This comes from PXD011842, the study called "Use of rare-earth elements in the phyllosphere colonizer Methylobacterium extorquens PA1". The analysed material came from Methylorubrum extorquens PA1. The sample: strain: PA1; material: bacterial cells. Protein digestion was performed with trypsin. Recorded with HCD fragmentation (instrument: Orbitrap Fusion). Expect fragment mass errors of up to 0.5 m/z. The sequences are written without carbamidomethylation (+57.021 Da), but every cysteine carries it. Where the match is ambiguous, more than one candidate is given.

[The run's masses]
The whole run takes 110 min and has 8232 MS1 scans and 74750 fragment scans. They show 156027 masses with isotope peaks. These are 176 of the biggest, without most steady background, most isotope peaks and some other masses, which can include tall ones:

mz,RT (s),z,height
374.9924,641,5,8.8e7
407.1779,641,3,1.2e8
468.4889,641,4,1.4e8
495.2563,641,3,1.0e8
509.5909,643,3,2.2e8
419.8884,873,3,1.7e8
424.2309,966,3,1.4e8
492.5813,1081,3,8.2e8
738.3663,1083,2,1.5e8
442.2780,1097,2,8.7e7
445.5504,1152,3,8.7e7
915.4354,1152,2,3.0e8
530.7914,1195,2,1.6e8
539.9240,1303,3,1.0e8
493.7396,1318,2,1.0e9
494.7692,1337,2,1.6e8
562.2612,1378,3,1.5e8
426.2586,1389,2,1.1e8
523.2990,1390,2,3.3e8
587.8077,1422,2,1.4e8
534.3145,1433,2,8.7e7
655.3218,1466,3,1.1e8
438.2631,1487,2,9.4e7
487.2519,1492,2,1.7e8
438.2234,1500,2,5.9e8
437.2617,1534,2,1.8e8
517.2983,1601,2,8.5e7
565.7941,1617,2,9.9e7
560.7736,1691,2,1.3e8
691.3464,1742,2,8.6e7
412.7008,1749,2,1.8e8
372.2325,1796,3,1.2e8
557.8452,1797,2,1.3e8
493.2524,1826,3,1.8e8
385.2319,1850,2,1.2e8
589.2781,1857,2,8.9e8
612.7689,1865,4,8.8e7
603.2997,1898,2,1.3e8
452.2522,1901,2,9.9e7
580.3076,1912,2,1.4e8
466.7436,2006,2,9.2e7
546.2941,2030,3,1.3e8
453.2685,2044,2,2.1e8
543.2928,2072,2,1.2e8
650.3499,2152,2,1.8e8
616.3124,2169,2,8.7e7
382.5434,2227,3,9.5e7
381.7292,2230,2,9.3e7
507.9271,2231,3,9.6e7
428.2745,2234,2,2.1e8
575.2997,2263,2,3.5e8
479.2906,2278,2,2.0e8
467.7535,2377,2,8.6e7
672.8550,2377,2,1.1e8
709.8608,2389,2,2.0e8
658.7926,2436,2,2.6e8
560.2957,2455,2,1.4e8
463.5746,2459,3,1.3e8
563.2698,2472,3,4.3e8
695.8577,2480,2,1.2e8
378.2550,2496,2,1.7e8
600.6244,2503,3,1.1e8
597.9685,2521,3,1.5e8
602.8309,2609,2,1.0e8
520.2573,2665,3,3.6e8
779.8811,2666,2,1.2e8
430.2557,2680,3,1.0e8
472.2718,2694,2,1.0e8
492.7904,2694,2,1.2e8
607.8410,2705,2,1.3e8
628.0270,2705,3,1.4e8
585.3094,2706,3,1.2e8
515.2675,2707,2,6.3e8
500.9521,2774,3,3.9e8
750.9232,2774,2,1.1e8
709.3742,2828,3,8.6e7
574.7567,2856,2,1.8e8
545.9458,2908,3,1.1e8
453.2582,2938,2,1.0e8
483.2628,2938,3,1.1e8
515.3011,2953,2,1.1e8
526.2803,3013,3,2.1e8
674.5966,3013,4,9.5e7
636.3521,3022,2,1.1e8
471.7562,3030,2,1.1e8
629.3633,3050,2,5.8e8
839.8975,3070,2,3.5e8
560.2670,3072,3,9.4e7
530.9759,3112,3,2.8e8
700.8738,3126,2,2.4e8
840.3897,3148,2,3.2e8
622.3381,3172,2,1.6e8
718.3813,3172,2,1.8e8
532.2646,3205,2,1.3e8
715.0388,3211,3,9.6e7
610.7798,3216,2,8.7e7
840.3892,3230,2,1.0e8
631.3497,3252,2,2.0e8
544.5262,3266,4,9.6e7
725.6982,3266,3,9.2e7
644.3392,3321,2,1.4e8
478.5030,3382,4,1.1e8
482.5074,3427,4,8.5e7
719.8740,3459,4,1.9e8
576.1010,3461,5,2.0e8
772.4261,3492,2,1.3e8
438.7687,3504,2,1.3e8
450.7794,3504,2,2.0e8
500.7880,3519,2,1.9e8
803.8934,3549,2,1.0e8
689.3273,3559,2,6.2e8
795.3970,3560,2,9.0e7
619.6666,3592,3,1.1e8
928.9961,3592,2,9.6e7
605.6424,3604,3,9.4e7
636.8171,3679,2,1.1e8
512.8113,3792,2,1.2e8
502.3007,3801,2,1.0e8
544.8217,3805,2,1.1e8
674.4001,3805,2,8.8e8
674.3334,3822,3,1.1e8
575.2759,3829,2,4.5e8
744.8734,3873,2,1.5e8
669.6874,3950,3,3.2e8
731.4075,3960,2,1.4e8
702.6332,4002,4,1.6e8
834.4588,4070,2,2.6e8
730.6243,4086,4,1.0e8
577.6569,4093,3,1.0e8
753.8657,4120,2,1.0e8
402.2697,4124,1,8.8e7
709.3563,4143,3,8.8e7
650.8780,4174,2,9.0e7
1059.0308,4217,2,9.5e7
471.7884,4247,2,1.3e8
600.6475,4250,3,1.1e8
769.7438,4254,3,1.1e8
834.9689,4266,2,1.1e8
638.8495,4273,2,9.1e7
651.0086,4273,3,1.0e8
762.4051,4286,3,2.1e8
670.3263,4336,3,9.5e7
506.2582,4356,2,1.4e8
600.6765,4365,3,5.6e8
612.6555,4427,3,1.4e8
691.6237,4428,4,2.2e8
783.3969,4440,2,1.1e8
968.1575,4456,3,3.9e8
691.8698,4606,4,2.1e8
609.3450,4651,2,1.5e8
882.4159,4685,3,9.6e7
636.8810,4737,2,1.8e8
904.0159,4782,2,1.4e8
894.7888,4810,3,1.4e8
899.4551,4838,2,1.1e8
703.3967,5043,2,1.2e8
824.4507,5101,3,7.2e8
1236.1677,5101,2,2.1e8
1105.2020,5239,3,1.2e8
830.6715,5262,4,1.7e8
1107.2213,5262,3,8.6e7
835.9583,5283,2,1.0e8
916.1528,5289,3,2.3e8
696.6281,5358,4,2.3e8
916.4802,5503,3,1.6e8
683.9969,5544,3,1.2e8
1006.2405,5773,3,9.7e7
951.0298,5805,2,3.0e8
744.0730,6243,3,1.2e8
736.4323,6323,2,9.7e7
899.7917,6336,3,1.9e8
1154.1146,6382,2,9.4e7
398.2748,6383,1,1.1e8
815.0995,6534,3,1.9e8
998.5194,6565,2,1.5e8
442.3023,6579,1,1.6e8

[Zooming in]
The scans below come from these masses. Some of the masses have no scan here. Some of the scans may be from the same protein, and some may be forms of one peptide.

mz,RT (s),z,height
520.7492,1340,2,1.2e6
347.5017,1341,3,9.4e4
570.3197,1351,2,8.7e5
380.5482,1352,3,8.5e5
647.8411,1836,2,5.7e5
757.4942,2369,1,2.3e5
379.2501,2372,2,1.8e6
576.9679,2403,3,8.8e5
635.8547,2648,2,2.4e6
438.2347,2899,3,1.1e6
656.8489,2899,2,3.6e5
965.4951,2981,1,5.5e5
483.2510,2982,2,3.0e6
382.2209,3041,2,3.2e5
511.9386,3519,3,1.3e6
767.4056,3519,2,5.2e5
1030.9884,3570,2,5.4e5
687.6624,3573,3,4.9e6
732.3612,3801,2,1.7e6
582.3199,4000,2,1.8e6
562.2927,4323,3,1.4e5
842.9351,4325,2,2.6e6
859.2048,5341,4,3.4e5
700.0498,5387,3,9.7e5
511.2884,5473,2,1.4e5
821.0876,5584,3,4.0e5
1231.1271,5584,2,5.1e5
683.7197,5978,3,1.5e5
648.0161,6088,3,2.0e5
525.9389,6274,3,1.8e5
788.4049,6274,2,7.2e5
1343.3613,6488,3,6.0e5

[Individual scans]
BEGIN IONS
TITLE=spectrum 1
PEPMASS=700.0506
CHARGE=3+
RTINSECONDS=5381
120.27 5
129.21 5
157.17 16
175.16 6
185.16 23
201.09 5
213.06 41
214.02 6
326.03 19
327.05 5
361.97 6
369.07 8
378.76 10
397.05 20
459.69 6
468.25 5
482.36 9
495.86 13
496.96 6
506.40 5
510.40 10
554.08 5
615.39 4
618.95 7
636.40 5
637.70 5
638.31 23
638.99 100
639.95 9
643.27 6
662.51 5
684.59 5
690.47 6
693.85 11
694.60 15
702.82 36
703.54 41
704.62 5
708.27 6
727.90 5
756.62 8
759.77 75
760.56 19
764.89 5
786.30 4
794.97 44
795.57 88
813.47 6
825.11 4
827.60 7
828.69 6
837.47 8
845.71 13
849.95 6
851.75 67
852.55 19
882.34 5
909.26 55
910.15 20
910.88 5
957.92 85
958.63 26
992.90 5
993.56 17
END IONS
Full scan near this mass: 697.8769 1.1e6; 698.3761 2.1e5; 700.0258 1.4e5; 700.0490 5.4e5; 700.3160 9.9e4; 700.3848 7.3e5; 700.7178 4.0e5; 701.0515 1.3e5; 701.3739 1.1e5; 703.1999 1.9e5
Suggested sequence: IAPDIALEGLDAMTATALRR
P(correct): 99%
Runners-up: none
Protein: Dihydroorotate dehydrogenase (quinone) (pyrD, A0A2N9ATA1, Methylorubrum extorquens)
Labelled peaks: 157.17 [a2 or y1-H2O], 175.16 [y1], 185.16 [b2], 397.05 [b4], 482.36 [a5], 495.86 [y9(2+)], 510.40 [b5], 638.31 [y12(2+)], 702.82 [y13(2+)], 759.77 [y14(2+)], 794.97 [y15(2+)], 851.75 [y16(2+)], 909.26 [y17(2+)], 957.92 [y18(2+)], 993.56 [b10]

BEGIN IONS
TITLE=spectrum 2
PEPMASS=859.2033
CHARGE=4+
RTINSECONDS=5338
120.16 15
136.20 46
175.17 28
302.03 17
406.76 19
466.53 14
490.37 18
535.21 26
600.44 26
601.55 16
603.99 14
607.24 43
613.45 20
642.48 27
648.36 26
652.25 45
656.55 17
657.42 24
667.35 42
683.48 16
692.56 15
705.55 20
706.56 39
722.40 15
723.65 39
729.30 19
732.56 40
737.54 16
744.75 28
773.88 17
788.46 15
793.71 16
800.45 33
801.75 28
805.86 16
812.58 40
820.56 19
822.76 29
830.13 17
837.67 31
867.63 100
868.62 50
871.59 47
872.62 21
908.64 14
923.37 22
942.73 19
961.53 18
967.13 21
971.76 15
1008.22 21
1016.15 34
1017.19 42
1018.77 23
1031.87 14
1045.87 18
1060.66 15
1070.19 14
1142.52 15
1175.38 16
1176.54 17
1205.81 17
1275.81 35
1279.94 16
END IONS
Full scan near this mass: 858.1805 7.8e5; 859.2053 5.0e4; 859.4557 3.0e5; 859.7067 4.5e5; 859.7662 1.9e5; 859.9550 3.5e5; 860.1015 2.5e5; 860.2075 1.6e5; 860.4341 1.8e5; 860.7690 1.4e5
Suggested sequence: AVVHSIPKPVALVVCYPSNPTAYVASLDFYR
P(correct): 90%
Runners-up: none
Protein: Aminotransferase (BK022_11940, A0A1S1P5F4, Methylorubrum extorquens)
Labelled peaks: 120.16 [F immonium], 136.20 [Y immonium], 175.17 [y1], 600.44 [y4], 607.24 [b6 or b12(2+)], 656.55 [b13(2+)], 800.45 [y6], 867.63 [b16(2+)], 871.59 [y7], 872.62 [y7+i]

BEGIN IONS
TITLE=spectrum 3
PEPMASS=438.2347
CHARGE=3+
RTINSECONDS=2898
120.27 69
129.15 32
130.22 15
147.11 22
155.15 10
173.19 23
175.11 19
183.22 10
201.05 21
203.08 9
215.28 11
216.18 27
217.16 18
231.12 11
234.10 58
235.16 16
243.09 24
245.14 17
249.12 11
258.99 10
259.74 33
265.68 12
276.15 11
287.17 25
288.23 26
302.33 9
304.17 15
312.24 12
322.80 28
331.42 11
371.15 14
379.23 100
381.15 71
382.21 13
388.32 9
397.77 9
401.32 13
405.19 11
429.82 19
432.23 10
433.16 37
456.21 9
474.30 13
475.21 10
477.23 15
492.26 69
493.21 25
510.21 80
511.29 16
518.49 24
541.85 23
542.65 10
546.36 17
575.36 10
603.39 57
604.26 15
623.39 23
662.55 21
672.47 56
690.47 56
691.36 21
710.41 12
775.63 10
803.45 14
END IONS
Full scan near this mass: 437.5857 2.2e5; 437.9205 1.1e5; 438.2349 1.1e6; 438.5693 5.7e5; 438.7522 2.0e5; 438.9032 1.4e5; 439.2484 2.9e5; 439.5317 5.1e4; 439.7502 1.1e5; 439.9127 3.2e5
Suggested sequence: FRELGSLEFSK
P(correct): 99%
Runners-up: none
Protein: Aminotransferase (BK022_11940, A0A1S1P5F4, Methylorubrum extorquens)
Labelled peaks: 129.15 [y1-H2O], 147.11 [y1], 234.10 [y2], 276.15 [a2], 287.17 [b2-NH3], 302.33 [b5(2+)], 304.17 [b2], 312.24 [y5(2+)], 381.15 [y3], 382.21 [y3+i], 405.19 [a3], 433.16 [b3], 492.26 [y4-H2O], 510.21 [y4], 511.29 [y4+i], 546.36 [b4], 603.39 [b5], 604.26 [b5+i], 623.39 [y5], 690.47 [b6], 691.36 [b6+i], 710.41 [y6], 803.45 [b7]

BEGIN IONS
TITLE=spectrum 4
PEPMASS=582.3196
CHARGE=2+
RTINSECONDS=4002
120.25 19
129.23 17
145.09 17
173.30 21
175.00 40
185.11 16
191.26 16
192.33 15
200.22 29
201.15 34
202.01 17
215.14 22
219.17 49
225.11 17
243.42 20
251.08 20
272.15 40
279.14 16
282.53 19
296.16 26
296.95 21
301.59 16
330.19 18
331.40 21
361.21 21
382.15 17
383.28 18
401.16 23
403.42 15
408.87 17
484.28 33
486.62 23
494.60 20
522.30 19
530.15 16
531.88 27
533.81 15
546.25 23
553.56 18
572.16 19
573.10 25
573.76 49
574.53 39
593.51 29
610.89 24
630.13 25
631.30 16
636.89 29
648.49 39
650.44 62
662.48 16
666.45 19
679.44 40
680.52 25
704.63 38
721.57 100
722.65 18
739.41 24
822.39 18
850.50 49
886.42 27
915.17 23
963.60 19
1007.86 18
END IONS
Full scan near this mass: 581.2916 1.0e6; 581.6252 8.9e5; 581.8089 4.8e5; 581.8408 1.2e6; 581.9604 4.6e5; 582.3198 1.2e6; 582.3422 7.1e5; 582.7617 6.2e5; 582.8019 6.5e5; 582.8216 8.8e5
Suggested sequence: LSLEAGADFIK
P(correct): 98%
Runners-up: none
Protein: Deoxyribose-phosphate aldolase (deoC, A0A2N9APY8, Methylorubrum extorquens)
Labelled peaks: 120.25 [F immonium], 129.23 [y1-H2O], 173.30 [a2], 201.15 [b2], 296.16 [b3-H2O], 522.30 [y4], 573.76 [p-H2O(2+)], 593.51 [y5], 650.44 [y6], 721.57 [y7], 722.65 [y7+i], 739.41 [b8-H2O], 850.50 [y8], 886.42 [b9-H2O], 963.60 [y9]

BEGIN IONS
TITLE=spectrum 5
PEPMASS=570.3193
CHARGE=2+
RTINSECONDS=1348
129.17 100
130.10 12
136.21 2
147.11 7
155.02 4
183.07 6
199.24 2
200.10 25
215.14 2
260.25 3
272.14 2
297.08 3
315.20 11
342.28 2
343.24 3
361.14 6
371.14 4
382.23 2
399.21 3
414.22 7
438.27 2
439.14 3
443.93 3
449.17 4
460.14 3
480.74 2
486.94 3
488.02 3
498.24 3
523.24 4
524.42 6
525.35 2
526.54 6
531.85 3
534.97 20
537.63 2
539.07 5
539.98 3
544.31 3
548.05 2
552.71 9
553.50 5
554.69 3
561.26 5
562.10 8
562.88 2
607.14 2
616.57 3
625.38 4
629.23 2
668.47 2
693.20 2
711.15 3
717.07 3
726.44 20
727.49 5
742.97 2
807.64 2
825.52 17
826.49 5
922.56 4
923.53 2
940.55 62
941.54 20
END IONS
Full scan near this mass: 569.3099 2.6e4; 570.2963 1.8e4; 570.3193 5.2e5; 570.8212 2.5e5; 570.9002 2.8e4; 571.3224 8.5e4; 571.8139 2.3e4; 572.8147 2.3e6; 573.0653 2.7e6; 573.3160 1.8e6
Suggested sequence: AKDVTTYTLK
P(correct): 99%
Runners-up: none
Protein: Uncharacterized protein (KEC54_09970, A0AAX3WNN9, Methylorubrum extorquens)
Labelled peaks: 129.17 [y1-H2O], 136.21 [Y immonium], 147.11 [y1], 183.07 [b2-NH3], 200.10 [b2], 260.25 [y2], 315.20 [b3], 343.24 [y3-H2O], 414.22 [b4], 498.24 [b5-NH3], 524.42 [y4], 525.35 [y4+i], 534.97 [y9(2+)], 625.38 [y5], 726.44 [y6], 727.49 [y6+i], 825.52 [y7], 826.49 [y7+i], 922.56 [y8-H2O], 940.55 [y8], 941.54 [y8+i]

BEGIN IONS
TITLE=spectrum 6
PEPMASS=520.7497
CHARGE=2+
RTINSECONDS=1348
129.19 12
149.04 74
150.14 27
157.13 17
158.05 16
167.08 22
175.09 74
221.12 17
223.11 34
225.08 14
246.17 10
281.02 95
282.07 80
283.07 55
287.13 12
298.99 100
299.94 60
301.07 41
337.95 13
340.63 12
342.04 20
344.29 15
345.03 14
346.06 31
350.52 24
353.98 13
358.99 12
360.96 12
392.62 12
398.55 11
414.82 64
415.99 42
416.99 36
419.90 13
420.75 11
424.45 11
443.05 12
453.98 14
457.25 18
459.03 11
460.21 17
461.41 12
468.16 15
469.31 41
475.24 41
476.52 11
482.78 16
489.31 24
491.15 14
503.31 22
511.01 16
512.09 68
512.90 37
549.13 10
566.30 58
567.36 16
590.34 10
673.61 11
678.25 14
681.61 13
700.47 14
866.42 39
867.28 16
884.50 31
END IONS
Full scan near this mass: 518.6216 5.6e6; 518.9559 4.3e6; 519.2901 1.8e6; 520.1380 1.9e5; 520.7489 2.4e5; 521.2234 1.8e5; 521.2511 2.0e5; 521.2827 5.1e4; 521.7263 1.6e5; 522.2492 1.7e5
Suggested sequence: RFFDNADR
P(correct): 99%
Runners-up: none
Protein: Aminotransferase (BK022_11940, A0A1S1P5F4, Methylorubrum extorquens)
Labelled peaks: 129.19 [a1], 157.13 [y1-H2O], 175.09 [y1], 287.13 [b2-NH3], 457.25 [y4-H2O], 475.24 [y4], 512.09 [p-H2O(2+)], 566.30 [b4], 567.36 [b4+i], 590.34 [y5], 866.42 [b7], 867.28 [b7+i], 884.50 [y7]

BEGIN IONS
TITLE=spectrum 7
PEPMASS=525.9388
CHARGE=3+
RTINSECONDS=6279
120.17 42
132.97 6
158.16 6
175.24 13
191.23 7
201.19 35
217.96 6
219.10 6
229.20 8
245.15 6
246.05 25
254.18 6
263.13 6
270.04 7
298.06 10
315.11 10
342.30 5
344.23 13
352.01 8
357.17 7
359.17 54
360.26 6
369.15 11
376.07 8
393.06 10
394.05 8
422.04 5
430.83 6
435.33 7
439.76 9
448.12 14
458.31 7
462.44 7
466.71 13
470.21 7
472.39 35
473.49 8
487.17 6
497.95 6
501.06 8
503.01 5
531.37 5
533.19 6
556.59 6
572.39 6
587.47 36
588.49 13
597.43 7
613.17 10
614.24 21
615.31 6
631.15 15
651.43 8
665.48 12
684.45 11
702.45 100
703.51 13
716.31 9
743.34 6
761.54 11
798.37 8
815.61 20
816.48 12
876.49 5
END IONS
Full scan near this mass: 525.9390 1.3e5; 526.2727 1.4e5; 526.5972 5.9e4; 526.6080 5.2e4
Suggested sequence: DLQGEAFLDDLLAR
P(correct): 99%
Runners-up: none
Protein: Dihydroorotate dehydrogenase (quinone) (pyrD, A0A2N9ATA1, Methylorubrum extorquens)
Labelled peaks: 120.17 [F immonium], 158.16 [y1-NH3], 175.24 [y1], 201.19 [a2], 229.20 [b2], 246.05 [y2], 342.30 [y3-NH3], 357.17 [b3], 359.17 [y3], 360.26 [y3+i], 472.39 [y4], 473.49 [y4+i], 587.47 [y5], 588.49 [y5+i], 614.24 [b6], 615.31 [b6+i], 684.45 [y6-H2O], 702.45 [y6], 703.51 [y6+i], 761.54 [b7], 815.61 [y7], 816.48 [y7+i]

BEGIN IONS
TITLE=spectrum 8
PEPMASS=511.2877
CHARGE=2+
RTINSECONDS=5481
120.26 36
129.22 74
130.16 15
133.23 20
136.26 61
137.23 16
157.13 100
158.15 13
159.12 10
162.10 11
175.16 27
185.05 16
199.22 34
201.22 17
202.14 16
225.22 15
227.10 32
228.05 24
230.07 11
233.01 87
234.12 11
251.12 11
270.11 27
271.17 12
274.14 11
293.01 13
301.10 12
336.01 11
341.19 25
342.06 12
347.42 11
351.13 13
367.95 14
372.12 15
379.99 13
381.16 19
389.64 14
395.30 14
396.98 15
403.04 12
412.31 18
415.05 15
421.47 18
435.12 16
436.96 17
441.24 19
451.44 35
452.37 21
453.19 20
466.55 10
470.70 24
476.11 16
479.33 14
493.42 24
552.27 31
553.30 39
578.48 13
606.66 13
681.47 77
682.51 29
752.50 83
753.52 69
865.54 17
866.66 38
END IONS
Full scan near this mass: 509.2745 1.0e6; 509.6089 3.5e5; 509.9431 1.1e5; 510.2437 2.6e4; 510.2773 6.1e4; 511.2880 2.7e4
Suggested sequence: (carb)-LLAETYLR
P(correct): 90%
Runners-up: none
Protein: Dihydroorotate dehydrogenase (quinone) (pyrD, A0A2N9ATA1, Methylorubrum extorquens)
Labelled peaks: 129.22 [a1], 136.26 [Y immonium], 157.13 [b1], 175.16 [y1], 270.11 [b2], 341.19 [b3], 451.44 [y3], 552.27 [y4], 553.30 [b5-H2O], 681.47 [y5], 682.51 [y5+i], 752.50 [y6], 865.54 [y7]

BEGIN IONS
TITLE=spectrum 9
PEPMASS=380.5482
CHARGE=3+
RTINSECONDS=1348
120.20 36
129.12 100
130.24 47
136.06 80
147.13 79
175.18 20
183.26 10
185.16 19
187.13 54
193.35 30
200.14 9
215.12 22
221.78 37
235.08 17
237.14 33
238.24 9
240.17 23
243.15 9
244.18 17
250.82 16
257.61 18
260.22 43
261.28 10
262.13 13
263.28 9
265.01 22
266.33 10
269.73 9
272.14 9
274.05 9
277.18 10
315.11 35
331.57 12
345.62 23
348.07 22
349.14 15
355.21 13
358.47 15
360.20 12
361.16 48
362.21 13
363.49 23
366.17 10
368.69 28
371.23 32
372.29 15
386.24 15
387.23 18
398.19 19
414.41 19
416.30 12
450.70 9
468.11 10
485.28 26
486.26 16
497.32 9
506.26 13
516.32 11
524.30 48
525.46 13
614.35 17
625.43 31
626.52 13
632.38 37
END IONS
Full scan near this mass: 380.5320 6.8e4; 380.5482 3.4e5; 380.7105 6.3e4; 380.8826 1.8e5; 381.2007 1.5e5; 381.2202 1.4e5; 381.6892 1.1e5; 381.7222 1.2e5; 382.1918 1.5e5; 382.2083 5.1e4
Same neutral mass as scan 5, in a different charge state and at about the same time. Shared peaks include that scan's b2, b3, y1, y2, y4 and y5.
Suggested sequence: AKDVTTYTLK
P(correct): 99%
Runners-up: none
Protein: Uncharacterized protein (KEC54_09970, A0AAX3WNN9, Methylorubrum extorquens)
Labelled peaks: 129.12 [y1-H2O], 136.06 [Y immonium], 147.13 [y1], 200.14 [b2], 243.15 [y2-NH3], 260.22 [y2], 315.11 [b3], 361.16 [y3], 362.21 [y3+i], 497.32 [b9(2+) or b5-H2O], 506.26 [y4-H2O], 524.30 [y4], 525.46 [y4+i], 625.43 [y5], 626.52 [y5+i]

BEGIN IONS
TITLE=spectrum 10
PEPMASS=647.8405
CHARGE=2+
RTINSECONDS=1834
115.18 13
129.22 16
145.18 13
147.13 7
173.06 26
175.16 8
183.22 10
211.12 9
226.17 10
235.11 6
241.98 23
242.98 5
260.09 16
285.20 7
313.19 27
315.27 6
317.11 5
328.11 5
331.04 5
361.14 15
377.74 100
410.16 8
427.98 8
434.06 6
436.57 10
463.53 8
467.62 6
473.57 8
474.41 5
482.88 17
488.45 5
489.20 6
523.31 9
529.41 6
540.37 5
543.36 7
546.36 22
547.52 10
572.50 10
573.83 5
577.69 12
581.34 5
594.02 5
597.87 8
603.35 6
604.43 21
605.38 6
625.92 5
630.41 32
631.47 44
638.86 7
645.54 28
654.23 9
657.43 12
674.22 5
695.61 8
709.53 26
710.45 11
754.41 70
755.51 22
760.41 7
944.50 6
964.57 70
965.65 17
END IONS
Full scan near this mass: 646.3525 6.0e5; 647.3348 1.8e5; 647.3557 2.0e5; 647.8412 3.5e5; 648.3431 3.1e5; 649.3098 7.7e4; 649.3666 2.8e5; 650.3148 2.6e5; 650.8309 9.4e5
Suggested sequence: TASAPLPPQDAAR
P(correct): 99%
Runners-up: none
Protein: Deoxyribose-phosphate aldolase (deoC, A0A2N9APY8, Methylorubrum extorquens)
Labelled peaks: 145.18 [a2], 173.06 [b2], 175.16 [y1], 241.98 [b3-H2O], 260.09 [b3], 313.19 [b4-H2O], 317.11 [y3], 331.04 [b4], 377.74 [y7(2+)], 410.16 [b5-H2O], 482.88 [y9(2+)], 523.31 [b6-H2O], 543.36 [y5-NH3], 638.86 [p-H2O(2+)], 657.43 [y6], 754.41 [y7], 755.51 [y7+i], 964.57 [y9], 965.65 [y9+i]

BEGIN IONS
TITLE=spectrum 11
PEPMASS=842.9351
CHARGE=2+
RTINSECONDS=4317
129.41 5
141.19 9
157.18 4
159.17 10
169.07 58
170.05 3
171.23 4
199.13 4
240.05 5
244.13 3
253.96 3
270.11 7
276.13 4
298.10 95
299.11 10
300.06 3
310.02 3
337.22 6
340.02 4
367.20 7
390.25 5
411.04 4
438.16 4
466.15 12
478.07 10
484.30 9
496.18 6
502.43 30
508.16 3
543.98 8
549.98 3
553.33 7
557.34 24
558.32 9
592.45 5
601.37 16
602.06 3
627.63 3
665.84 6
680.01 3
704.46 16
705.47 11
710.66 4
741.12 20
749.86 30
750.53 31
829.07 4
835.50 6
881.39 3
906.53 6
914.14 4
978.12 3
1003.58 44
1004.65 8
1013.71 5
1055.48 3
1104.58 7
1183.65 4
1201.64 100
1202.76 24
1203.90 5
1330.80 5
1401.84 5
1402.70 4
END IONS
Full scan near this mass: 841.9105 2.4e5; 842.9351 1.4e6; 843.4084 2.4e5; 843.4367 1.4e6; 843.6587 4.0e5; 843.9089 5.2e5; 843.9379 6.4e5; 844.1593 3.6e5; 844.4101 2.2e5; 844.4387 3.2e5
Suggested sequence: SVPAEPTPAMFPALEK
P(correct): 99%
Runners-up: none
Protein: Aminotransferase (BK022_11940, A0A1S1P5F4, Methylorubrum extorquens)
Labelled peaks: 159.17 [a2], 169.07 [b2-H2O], 276.13 [y2], 337.22 [b4-H2O], 466.15 [b5-H2O], 484.30 [b5], 502.43 [y9(2+)], 553.33 [a6], 557.34 [y5], 558.32 [y5+i], 601.37 [y11(2+)], 665.84 [y12(2+)], 704.46 [y6], 741.12 [y14-H2O(2+)], 749.86 [y14(2+)], 835.50 [y7], 906.53 [y8], 1003.58 [y9], 1004.65 [y9+i], 1104.58 [y10], 1183.65 [y11-H2O], 1201.64 [y11], 1202.76 [y11+i], 1330.80 [y12], 1401.84 [y13], 1402.70 [y13+i]

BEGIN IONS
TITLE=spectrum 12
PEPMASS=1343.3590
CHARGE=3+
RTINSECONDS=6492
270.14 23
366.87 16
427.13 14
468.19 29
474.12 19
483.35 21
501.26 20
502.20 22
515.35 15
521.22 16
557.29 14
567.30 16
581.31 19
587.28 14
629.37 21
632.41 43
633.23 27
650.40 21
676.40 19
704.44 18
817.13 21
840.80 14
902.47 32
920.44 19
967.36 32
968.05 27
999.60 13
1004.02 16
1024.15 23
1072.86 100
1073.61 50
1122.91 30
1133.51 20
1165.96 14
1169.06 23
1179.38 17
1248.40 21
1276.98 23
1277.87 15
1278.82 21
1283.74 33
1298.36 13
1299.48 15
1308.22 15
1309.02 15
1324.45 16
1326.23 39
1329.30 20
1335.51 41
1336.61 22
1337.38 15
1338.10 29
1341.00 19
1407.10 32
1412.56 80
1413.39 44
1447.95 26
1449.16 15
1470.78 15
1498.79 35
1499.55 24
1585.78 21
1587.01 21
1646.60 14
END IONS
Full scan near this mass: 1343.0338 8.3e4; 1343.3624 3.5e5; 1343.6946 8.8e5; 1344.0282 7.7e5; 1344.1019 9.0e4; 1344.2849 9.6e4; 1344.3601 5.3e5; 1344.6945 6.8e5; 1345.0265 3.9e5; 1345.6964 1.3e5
Suggested sequence: EGFANMAQAITAPGDVVLVPNPSYPIHAFGFLMAGGVIR
P(correct): 90%
Runners-up: none
Protein: Aminotransferase (BK022_11940, A0A1S1P5F4, Methylorubrum extorquens)
Labelled peaks: 270.14 [y2-H2O], 483.35 [y5-H2O], 501.26 [y5], 502.20 [b5-NH3], 650.40 [b6], 902.47 [b9-H2O], 920.44 [b9], 967.36 [y18(2+)], 999.60 [y29(3+)], 1024.15 [y19(2+)], 1072.86 [y20(2+)], 1326.23 [y25-H2O(2+)], 1335.51 [y25(2+)], 1412.56 [y27(2+)], 1447.95 [y28(2+)], 1470.78 [y14-H2O], 1498.79 [y29(2+)], 1585.78 [y15]

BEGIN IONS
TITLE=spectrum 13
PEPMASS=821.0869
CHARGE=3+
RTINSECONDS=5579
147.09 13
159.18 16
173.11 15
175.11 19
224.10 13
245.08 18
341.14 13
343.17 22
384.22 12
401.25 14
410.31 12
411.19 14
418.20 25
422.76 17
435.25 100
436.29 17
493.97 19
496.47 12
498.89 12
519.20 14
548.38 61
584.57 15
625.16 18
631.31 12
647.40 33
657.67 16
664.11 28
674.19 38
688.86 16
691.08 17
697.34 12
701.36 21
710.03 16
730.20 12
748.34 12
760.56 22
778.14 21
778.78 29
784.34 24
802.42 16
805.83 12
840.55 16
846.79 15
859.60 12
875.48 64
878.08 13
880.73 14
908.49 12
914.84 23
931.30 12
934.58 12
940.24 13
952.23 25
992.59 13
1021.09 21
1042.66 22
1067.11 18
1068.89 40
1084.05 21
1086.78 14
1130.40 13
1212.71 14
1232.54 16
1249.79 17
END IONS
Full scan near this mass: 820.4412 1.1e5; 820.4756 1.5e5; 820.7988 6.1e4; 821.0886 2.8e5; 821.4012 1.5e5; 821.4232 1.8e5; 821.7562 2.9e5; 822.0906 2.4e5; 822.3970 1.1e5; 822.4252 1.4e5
Suggested sequence: TVAETQATLADGADEIDLVLPYR
P(correct): 90%
Runners-up: none
Protein: Deoxyribose-phosphate aldolase (deoC, A0A2N9APY8, Methylorubrum extorquens)
Labelled peaks: 173.11 [a2], 175.11 [y1], 401.25 [b4], 418.20 [y3-NH3], 435.25 [y3], 436.29 [y3+i], 548.38 [y4], 647.40 [y5], 701.36 [b7], 760.56 [y6], 802.42 [b8], 875.48 [y7], 1232.54 [y10]

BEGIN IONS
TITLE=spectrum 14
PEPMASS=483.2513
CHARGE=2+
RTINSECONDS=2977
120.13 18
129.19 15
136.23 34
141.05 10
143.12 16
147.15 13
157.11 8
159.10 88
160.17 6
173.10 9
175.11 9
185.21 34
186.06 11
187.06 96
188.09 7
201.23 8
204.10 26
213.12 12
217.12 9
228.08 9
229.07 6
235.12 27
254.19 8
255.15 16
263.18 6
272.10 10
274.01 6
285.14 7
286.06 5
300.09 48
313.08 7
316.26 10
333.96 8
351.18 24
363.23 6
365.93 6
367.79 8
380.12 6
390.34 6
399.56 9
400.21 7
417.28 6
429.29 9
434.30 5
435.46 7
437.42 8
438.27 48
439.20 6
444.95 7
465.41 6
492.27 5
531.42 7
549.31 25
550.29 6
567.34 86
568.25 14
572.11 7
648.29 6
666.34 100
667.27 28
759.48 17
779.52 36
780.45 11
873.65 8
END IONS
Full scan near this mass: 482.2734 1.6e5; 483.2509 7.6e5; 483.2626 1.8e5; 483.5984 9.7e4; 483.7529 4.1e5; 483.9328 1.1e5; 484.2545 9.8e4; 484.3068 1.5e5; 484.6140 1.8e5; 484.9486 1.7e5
Suggested sequence: DALVESFGK
P(correct): 99%
Runners-up: none
Protein: Aminotransferase (BK022_11940, A0A1S1P5F4, Methylorubrum extorquens)
Labelled peaks: 120.13 [F immonium], 129.19 [y1-H2O], 147.15 [y1], 159.10 [a2], 187.06 [b2], 204.10 [y2], 272.10 [a3], 300.09 [b3], 333.96 [y6(2+)], 351.18 [y3], 390.34 [y7(2+)], 438.27 [y4], 439.20 [y4+i], 567.34 [y5], 568.25 [y5+i], 648.29 [y6-H2O], 666.34 [y6], 667.27 [y6+i], 779.52 [y7], 780.45 [y7+i]

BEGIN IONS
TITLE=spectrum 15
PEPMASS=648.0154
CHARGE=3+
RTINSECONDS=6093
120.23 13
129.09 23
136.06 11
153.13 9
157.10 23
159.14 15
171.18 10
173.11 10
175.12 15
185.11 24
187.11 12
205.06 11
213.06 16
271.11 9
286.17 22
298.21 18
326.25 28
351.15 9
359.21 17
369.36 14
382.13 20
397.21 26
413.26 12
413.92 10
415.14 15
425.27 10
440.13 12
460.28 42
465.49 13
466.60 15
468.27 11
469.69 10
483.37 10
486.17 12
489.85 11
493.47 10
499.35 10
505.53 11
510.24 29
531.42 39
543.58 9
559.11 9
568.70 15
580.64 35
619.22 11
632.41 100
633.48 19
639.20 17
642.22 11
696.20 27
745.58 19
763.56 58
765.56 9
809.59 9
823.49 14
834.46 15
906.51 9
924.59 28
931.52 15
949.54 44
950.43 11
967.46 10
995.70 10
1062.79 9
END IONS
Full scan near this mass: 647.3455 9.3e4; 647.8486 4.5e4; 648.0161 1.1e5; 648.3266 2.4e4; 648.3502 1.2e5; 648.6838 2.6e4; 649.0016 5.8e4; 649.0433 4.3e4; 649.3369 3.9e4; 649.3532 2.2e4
Against scan 1, the neutral mass is about 156.11 Da lighter. The peaks in common include that scan's b2, b4, b5 and y1.
Suggested sequence: IAPDIALEGLDAMTATALR
P(correct): 99%
Runners-up: none
Protein: Dihydroorotate dehydrogenase (quinone) (pyrD, A0A2N9ATA1, Methylorubrum extorquens)
Labelled peaks: 157.10 [a2 or y1-H2O], 175.12 [y1], 185.11 [b2], 359.21 [y3], 397.21 [b4], 460.28 [y4], 510.24 [b5], 531.42 [y5], 632.41 [y6], 633.48 [y6+i], 642.22 [p-H2O(3+)], 763.56 [y7], 823.49 [b8], 834.46 [y8], 949.54 [y9], 950.43 [y9+i]

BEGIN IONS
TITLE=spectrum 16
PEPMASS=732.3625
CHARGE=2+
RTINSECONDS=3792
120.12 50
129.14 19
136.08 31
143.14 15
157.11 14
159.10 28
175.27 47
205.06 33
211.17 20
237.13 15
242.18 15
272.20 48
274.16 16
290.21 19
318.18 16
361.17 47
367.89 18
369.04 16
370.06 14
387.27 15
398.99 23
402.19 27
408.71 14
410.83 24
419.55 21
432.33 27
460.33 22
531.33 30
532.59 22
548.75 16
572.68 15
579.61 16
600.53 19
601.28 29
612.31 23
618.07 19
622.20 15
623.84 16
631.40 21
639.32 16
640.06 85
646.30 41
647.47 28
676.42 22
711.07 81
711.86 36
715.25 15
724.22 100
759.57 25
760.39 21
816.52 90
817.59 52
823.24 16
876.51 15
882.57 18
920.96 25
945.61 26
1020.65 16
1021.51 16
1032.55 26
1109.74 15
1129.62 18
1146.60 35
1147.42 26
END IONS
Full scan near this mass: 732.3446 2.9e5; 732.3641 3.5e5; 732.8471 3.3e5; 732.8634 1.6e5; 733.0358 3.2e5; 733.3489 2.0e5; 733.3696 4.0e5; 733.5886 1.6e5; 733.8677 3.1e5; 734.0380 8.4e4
Suggested sequence: FGLNSEGLDAVADR
P(correct): 99%
Runners-up: none
Protein: Dihydroorotate dehydrogenase (quinone) (pyrD, A0A2N9ATA1, Methylorubrum extorquens)
Labelled peaks: 157.11 [y1-H2O], 175.27 [y1], 205.06 [b2], 290.21 [y2 or a3], 318.18 [b3], 361.17 [y3], 432.33 [b4], 460.33 [y4], 531.33 [y5], 631.40 [b6-NH3], 646.30 [y6], 724.22 [p-NH3(2+)], 759.57 [y7], 816.52 [y8], 817.59 [y8+i], 945.61 [y9], 1032.55 [y10], 1129.62 [y11-NH3], 1146.60 [y11], 1147.42 [y11+i]

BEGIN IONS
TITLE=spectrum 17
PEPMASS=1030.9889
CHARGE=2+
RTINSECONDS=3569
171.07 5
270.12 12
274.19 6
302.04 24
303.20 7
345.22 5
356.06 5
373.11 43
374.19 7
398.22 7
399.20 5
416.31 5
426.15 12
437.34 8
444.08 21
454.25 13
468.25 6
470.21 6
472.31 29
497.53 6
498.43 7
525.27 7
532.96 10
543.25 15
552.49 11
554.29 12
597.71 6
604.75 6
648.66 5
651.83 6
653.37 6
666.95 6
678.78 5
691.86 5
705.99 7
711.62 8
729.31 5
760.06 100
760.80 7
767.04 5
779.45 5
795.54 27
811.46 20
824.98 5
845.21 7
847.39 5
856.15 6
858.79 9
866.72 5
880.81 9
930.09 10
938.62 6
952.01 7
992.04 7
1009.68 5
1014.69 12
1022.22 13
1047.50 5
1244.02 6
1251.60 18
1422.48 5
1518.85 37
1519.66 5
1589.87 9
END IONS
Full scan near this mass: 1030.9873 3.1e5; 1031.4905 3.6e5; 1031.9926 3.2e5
Suggested sequence: SDVAVAPGIGFGEHGDDYVR
P(correct): 99%
Runners-up: none
Protein: Aminotransferase (BK022_11940, A0A1S1P5F4, Methylorubrum extorquens)
Labelled peaks: 302.04 [b3], 345.22 [a4], 373.11 [b4], 374.19 [b4+i], 437.34 [y3], 454.25 [b5-H2O], 472.31 [b5], 525.27 [b6-H2O], 543.25 [b6], 552.49 [y4], 711.62 [y13(2+)], 760.06 [y14(2+)], 795.54 [y15(2+)], 845.21 [y16(2+)], 880.81 [y17(2+)], 930.09 [y18(2+)], 1014.69 [b11], 1022.22 [p-H2O(2+)], 1047.50 [y9], 1251.60 [y11], 1518.85 [y14], 1519.66 [y14+i], 1589.87 [y15]

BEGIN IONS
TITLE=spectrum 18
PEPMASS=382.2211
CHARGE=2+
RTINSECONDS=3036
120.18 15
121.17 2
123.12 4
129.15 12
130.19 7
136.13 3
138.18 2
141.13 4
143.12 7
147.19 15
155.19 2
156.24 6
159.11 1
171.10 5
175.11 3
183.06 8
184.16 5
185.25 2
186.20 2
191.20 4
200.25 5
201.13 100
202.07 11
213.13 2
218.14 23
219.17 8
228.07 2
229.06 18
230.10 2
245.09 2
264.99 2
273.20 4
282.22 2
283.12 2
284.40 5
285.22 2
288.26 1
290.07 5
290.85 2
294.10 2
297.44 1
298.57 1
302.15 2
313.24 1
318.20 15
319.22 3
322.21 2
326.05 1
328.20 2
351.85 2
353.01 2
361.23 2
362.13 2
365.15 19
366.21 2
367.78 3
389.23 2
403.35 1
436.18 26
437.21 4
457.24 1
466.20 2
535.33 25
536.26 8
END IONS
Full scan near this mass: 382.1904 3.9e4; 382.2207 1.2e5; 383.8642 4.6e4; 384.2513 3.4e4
Suggested sequence: DLVAFAK
P(correct): 95%
Runners-up: none
Protein: Aminotransferase (BK022_11940, A0A1S1P5F4, Methylorubrum extorquens)
Labelled peaks: 120.18 [F immonium], 129.15 [y1-H2O], 147.19 [y1], 201.13 [a2], 218.14 [y2], 229.06 [b2], 365.15 [y3], 366.21 [y3+i], 436.18 [y4], 437.21 [y4+i], 535.33 [y5], 536.26 [y5+i]

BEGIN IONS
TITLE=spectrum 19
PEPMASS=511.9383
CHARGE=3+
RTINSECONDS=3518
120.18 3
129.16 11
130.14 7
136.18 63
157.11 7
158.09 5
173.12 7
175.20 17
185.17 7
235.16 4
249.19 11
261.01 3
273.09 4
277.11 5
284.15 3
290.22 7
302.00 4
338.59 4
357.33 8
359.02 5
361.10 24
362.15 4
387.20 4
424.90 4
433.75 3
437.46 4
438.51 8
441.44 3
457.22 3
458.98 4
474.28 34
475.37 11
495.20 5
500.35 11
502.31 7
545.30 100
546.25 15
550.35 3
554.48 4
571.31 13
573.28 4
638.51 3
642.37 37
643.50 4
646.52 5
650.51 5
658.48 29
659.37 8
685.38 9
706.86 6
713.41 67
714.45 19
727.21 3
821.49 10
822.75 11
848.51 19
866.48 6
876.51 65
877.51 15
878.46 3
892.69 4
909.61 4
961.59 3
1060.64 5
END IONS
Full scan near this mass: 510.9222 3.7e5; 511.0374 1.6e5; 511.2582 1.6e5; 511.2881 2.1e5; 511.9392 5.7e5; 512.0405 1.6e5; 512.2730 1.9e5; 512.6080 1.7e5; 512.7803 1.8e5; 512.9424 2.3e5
Suggested sequence: RVEDAAAYLALADR
P(correct): 99%
Runners-up: none
Protein: Deoxyribose-phosphate aldolase (deoC, A0A2N9APY8, Methylorubrum extorquens)
Labelled peaks: 129.16 [a1], 136.18 [Y immonium], 157.11 [y1-H2O], 175.20 [y1], 290.22 [y2], 357.33 [b7(2+) or a3], 361.10 [y3], 362.15 [y3+i], 474.28 [y4], 475.37 [y4+i], 500.35 [b4], 545.30 [y5], 546.25 [y5+i], 571.31 [b5], 642.37 [b6], 643.50 [b6+i], 658.48 [y6], 659.37 [y6+i], 685.38 [a7], 713.41 [b7], 714.45 [b7+i], 821.49 [y7], 848.51 [a8], 876.51 [b8], 877.51 [b8+i], 1060.64 [b10]

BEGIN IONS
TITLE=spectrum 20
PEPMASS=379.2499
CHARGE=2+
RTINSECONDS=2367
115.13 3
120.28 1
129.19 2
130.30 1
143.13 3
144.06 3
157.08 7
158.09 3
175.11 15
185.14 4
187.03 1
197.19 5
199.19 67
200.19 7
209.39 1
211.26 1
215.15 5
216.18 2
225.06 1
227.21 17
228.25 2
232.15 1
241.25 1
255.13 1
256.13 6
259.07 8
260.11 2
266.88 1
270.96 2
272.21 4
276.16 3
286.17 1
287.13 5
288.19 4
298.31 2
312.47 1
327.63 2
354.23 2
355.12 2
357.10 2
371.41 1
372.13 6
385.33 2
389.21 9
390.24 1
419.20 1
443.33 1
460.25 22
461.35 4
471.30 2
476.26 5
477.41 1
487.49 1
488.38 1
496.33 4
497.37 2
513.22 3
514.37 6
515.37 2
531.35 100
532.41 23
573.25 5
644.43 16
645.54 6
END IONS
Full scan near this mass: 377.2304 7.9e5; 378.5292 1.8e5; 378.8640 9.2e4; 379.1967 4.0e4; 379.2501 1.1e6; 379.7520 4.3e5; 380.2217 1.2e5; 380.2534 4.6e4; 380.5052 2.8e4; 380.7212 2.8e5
Suggested sequence: LLAALTR
P(correct): 99%
Runners-up: none
Protein: Aminotransferase (BK022_11940, A0A1S1P5F4, Methylorubrum extorquens)
Labelled peaks: 157.08 [y1-H2O], 175.11 [y1], 199.19 [a2], 227.21 [b2], 259.07 [y2-NH3], 276.16 [y2], 298.31 [b3], 389.21 [y3], 390.24 [y3+i], 460.25 [y4], 461.35 [y4+i], 514.37 [y5-NH3], 515.37 [y5-NH3+i], 531.35 [y5], 532.41 [y5+i], 644.43 [y6], 645.54 [y6+i]

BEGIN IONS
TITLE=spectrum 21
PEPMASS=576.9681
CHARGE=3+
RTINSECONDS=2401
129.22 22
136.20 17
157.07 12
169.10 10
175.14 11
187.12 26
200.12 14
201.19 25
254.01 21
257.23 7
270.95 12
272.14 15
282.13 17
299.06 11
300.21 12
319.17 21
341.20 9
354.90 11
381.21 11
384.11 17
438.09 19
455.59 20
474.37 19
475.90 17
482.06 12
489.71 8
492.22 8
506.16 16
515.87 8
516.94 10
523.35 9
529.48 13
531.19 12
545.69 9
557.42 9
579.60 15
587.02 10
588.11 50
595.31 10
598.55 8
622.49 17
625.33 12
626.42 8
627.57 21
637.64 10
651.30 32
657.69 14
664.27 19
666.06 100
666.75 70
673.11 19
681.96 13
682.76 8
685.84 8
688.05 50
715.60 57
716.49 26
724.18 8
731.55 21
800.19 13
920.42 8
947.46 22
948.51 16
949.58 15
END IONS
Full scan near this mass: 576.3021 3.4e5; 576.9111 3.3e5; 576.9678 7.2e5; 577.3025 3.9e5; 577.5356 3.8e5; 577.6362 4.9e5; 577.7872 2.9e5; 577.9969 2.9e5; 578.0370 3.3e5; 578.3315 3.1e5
Suggested sequence: EGIVGVNIGANKESADR
P(correct): 99%
Runners-up: none
Protein: Dihydroorotate dehydrogenase (quinone) (pyrD, A0A2N9ATA1, Methylorubrum extorquens)
Labelled peaks: 157.07 [y1-H2O], 169.10 [b2-H2O], 175.14 [y1], 187.12 [b2], 272.14 [a3 or y2-H2O], 282.13 [b3-H2O], 300.21 [b3], 381.21 [b4-H2O], 474.37 [y9(2+)], 588.11 [y11(2+)], 637.64 [y12(2+)], 651.30 [b7-H2O], 666.06 [y13(2+)], 715.60 [y14(2+)], 947.46 [y9], 948.51 [y9+i]

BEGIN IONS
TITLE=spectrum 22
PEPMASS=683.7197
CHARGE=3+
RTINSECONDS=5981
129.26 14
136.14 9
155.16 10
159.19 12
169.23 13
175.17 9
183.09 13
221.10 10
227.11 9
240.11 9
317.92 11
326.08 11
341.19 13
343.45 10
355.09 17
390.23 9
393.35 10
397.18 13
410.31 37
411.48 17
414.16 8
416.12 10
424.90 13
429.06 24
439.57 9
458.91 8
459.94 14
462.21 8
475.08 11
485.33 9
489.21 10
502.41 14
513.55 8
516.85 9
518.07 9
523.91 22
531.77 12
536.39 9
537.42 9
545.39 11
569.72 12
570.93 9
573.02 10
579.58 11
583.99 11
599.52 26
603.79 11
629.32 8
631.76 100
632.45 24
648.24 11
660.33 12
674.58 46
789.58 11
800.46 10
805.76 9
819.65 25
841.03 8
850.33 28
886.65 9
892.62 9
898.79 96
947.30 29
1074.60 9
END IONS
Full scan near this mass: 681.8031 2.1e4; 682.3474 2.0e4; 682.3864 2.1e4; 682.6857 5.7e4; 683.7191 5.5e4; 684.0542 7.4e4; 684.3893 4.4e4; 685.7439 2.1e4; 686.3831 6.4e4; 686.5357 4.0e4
Suggested sequence: unidentified

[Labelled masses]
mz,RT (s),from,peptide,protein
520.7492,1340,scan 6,RFFDNADR,Aminotransferase (A0A1S1P5F4)
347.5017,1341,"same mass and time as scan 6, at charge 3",RFFDNADR,Aminotransferase (A0A1S1P5F4)
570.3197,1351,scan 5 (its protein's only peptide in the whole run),AKDVTTYTLK,Uncharacterized protein (A0AAX3WNN9) (rests on one peptide)
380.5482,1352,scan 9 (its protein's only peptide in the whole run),AKDVTTYTLK,Uncharacterized protein (A0AAX3WNN9) (rests on one peptide)
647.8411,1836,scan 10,TASAPLPPQDAAR,deoC
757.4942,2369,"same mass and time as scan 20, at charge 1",LLAALTR,Aminotransferase (A0A1S1P5F4)
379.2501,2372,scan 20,LLAALTR,Aminotransferase (A0A1S1P5F4)
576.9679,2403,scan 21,EGIVGVNIGANKESADR,pyrD
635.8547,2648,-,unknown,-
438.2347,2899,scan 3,FRELGSLEFSK,Aminotransferase (A0A1S1P5F4)
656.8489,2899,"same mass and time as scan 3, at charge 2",FRELGSLEFSK,Aminotransferase (A0A1S1P5F4)
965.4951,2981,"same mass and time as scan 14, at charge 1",DALVESFGK,Aminotransferase (A0A1S1P5F4)
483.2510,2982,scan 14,DALVESFGK,Aminotransferase (A0A1S1P5F4)
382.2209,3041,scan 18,DLVAFAK,Aminotransferase (A0A1S1P5F4)
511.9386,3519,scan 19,RVEDAAAYLALADR,deoC
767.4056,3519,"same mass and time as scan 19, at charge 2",RVEDAAAYLALADR,deoC
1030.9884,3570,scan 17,SDVAVAPGIGFGEHGDDYVR,Aminotransferase (A0A1S1P5F4)
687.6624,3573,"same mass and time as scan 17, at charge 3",SDVAVAPGIGFGEHGDDYVR,Aminotransferase (A0A1S1P5F4)
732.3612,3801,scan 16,FGLNSEGLDAVADR,pyrD
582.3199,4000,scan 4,LSLEAGADFIK,deoC
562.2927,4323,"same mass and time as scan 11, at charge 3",SVPAEPTPAMFPALEK,Aminotransferase (A0A1S1P5F4)
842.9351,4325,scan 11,SVPAEPTPAMFPALEK,Aminotransferase (A0A1S1P5F4)
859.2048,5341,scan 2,AVVHSIPKPVALVVCYPSNPTAYVASLDFYR,Aminotransferase (A0A1S1P5F4)
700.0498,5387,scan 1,IAPDIALEGLDAMTATALRR,pyrD
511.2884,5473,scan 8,(carb)-LLAETYLR,pyrD
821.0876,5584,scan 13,TVAETQATLADGADEIDLVLPYR,deoC
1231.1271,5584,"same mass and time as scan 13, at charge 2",TVAETQATLADGADEIDLVLPYR,deoC
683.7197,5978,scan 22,unknown,-
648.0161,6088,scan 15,IAPDIALEGLDAMTATALR,pyrD
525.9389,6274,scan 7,DLQGEAFLDDLLAR,pyrD
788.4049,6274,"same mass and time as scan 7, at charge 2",DLQGEAFLDDLLAR,pyrD
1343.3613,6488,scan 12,EGFANMAQAITAPGDVVLVPNPSYPIHAFGFLMAGGVIR,Aminotransferase (A0A1S1P5F4)

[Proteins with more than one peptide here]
- Scans 1, 7, 8, 15, 16 and 21: 6 peptides of Dihydroorotate dehydrogenase (quinone) (pyrD, A0A2N9ATA1, Methylorubrum extorquens). These scans cover residues 44-57, 65-81, 113-126, 144-163 and 205-212 of its 290 residues.
- Scans 2, 3, 6, 11, 12, 14, 17, 18 and 20: 9 peptides of Aminotransferase (BK022_11940, A0A1S1P5F4, Methylorubrum extorquens). These scans cover residues 103-195, 257-263, 303-311, 333-343, 349-368 and 387-394 of its 406 residues.
- Scans 4, 10, 13 and 19: 4 peptides of Deoxyribose-phosphate aldolase (deoC, A0A2N9APY8, Methylorubrum extorquens). These scans cover residues 2-14, 93-115, 162-172 and 213-226 of its 257 residues.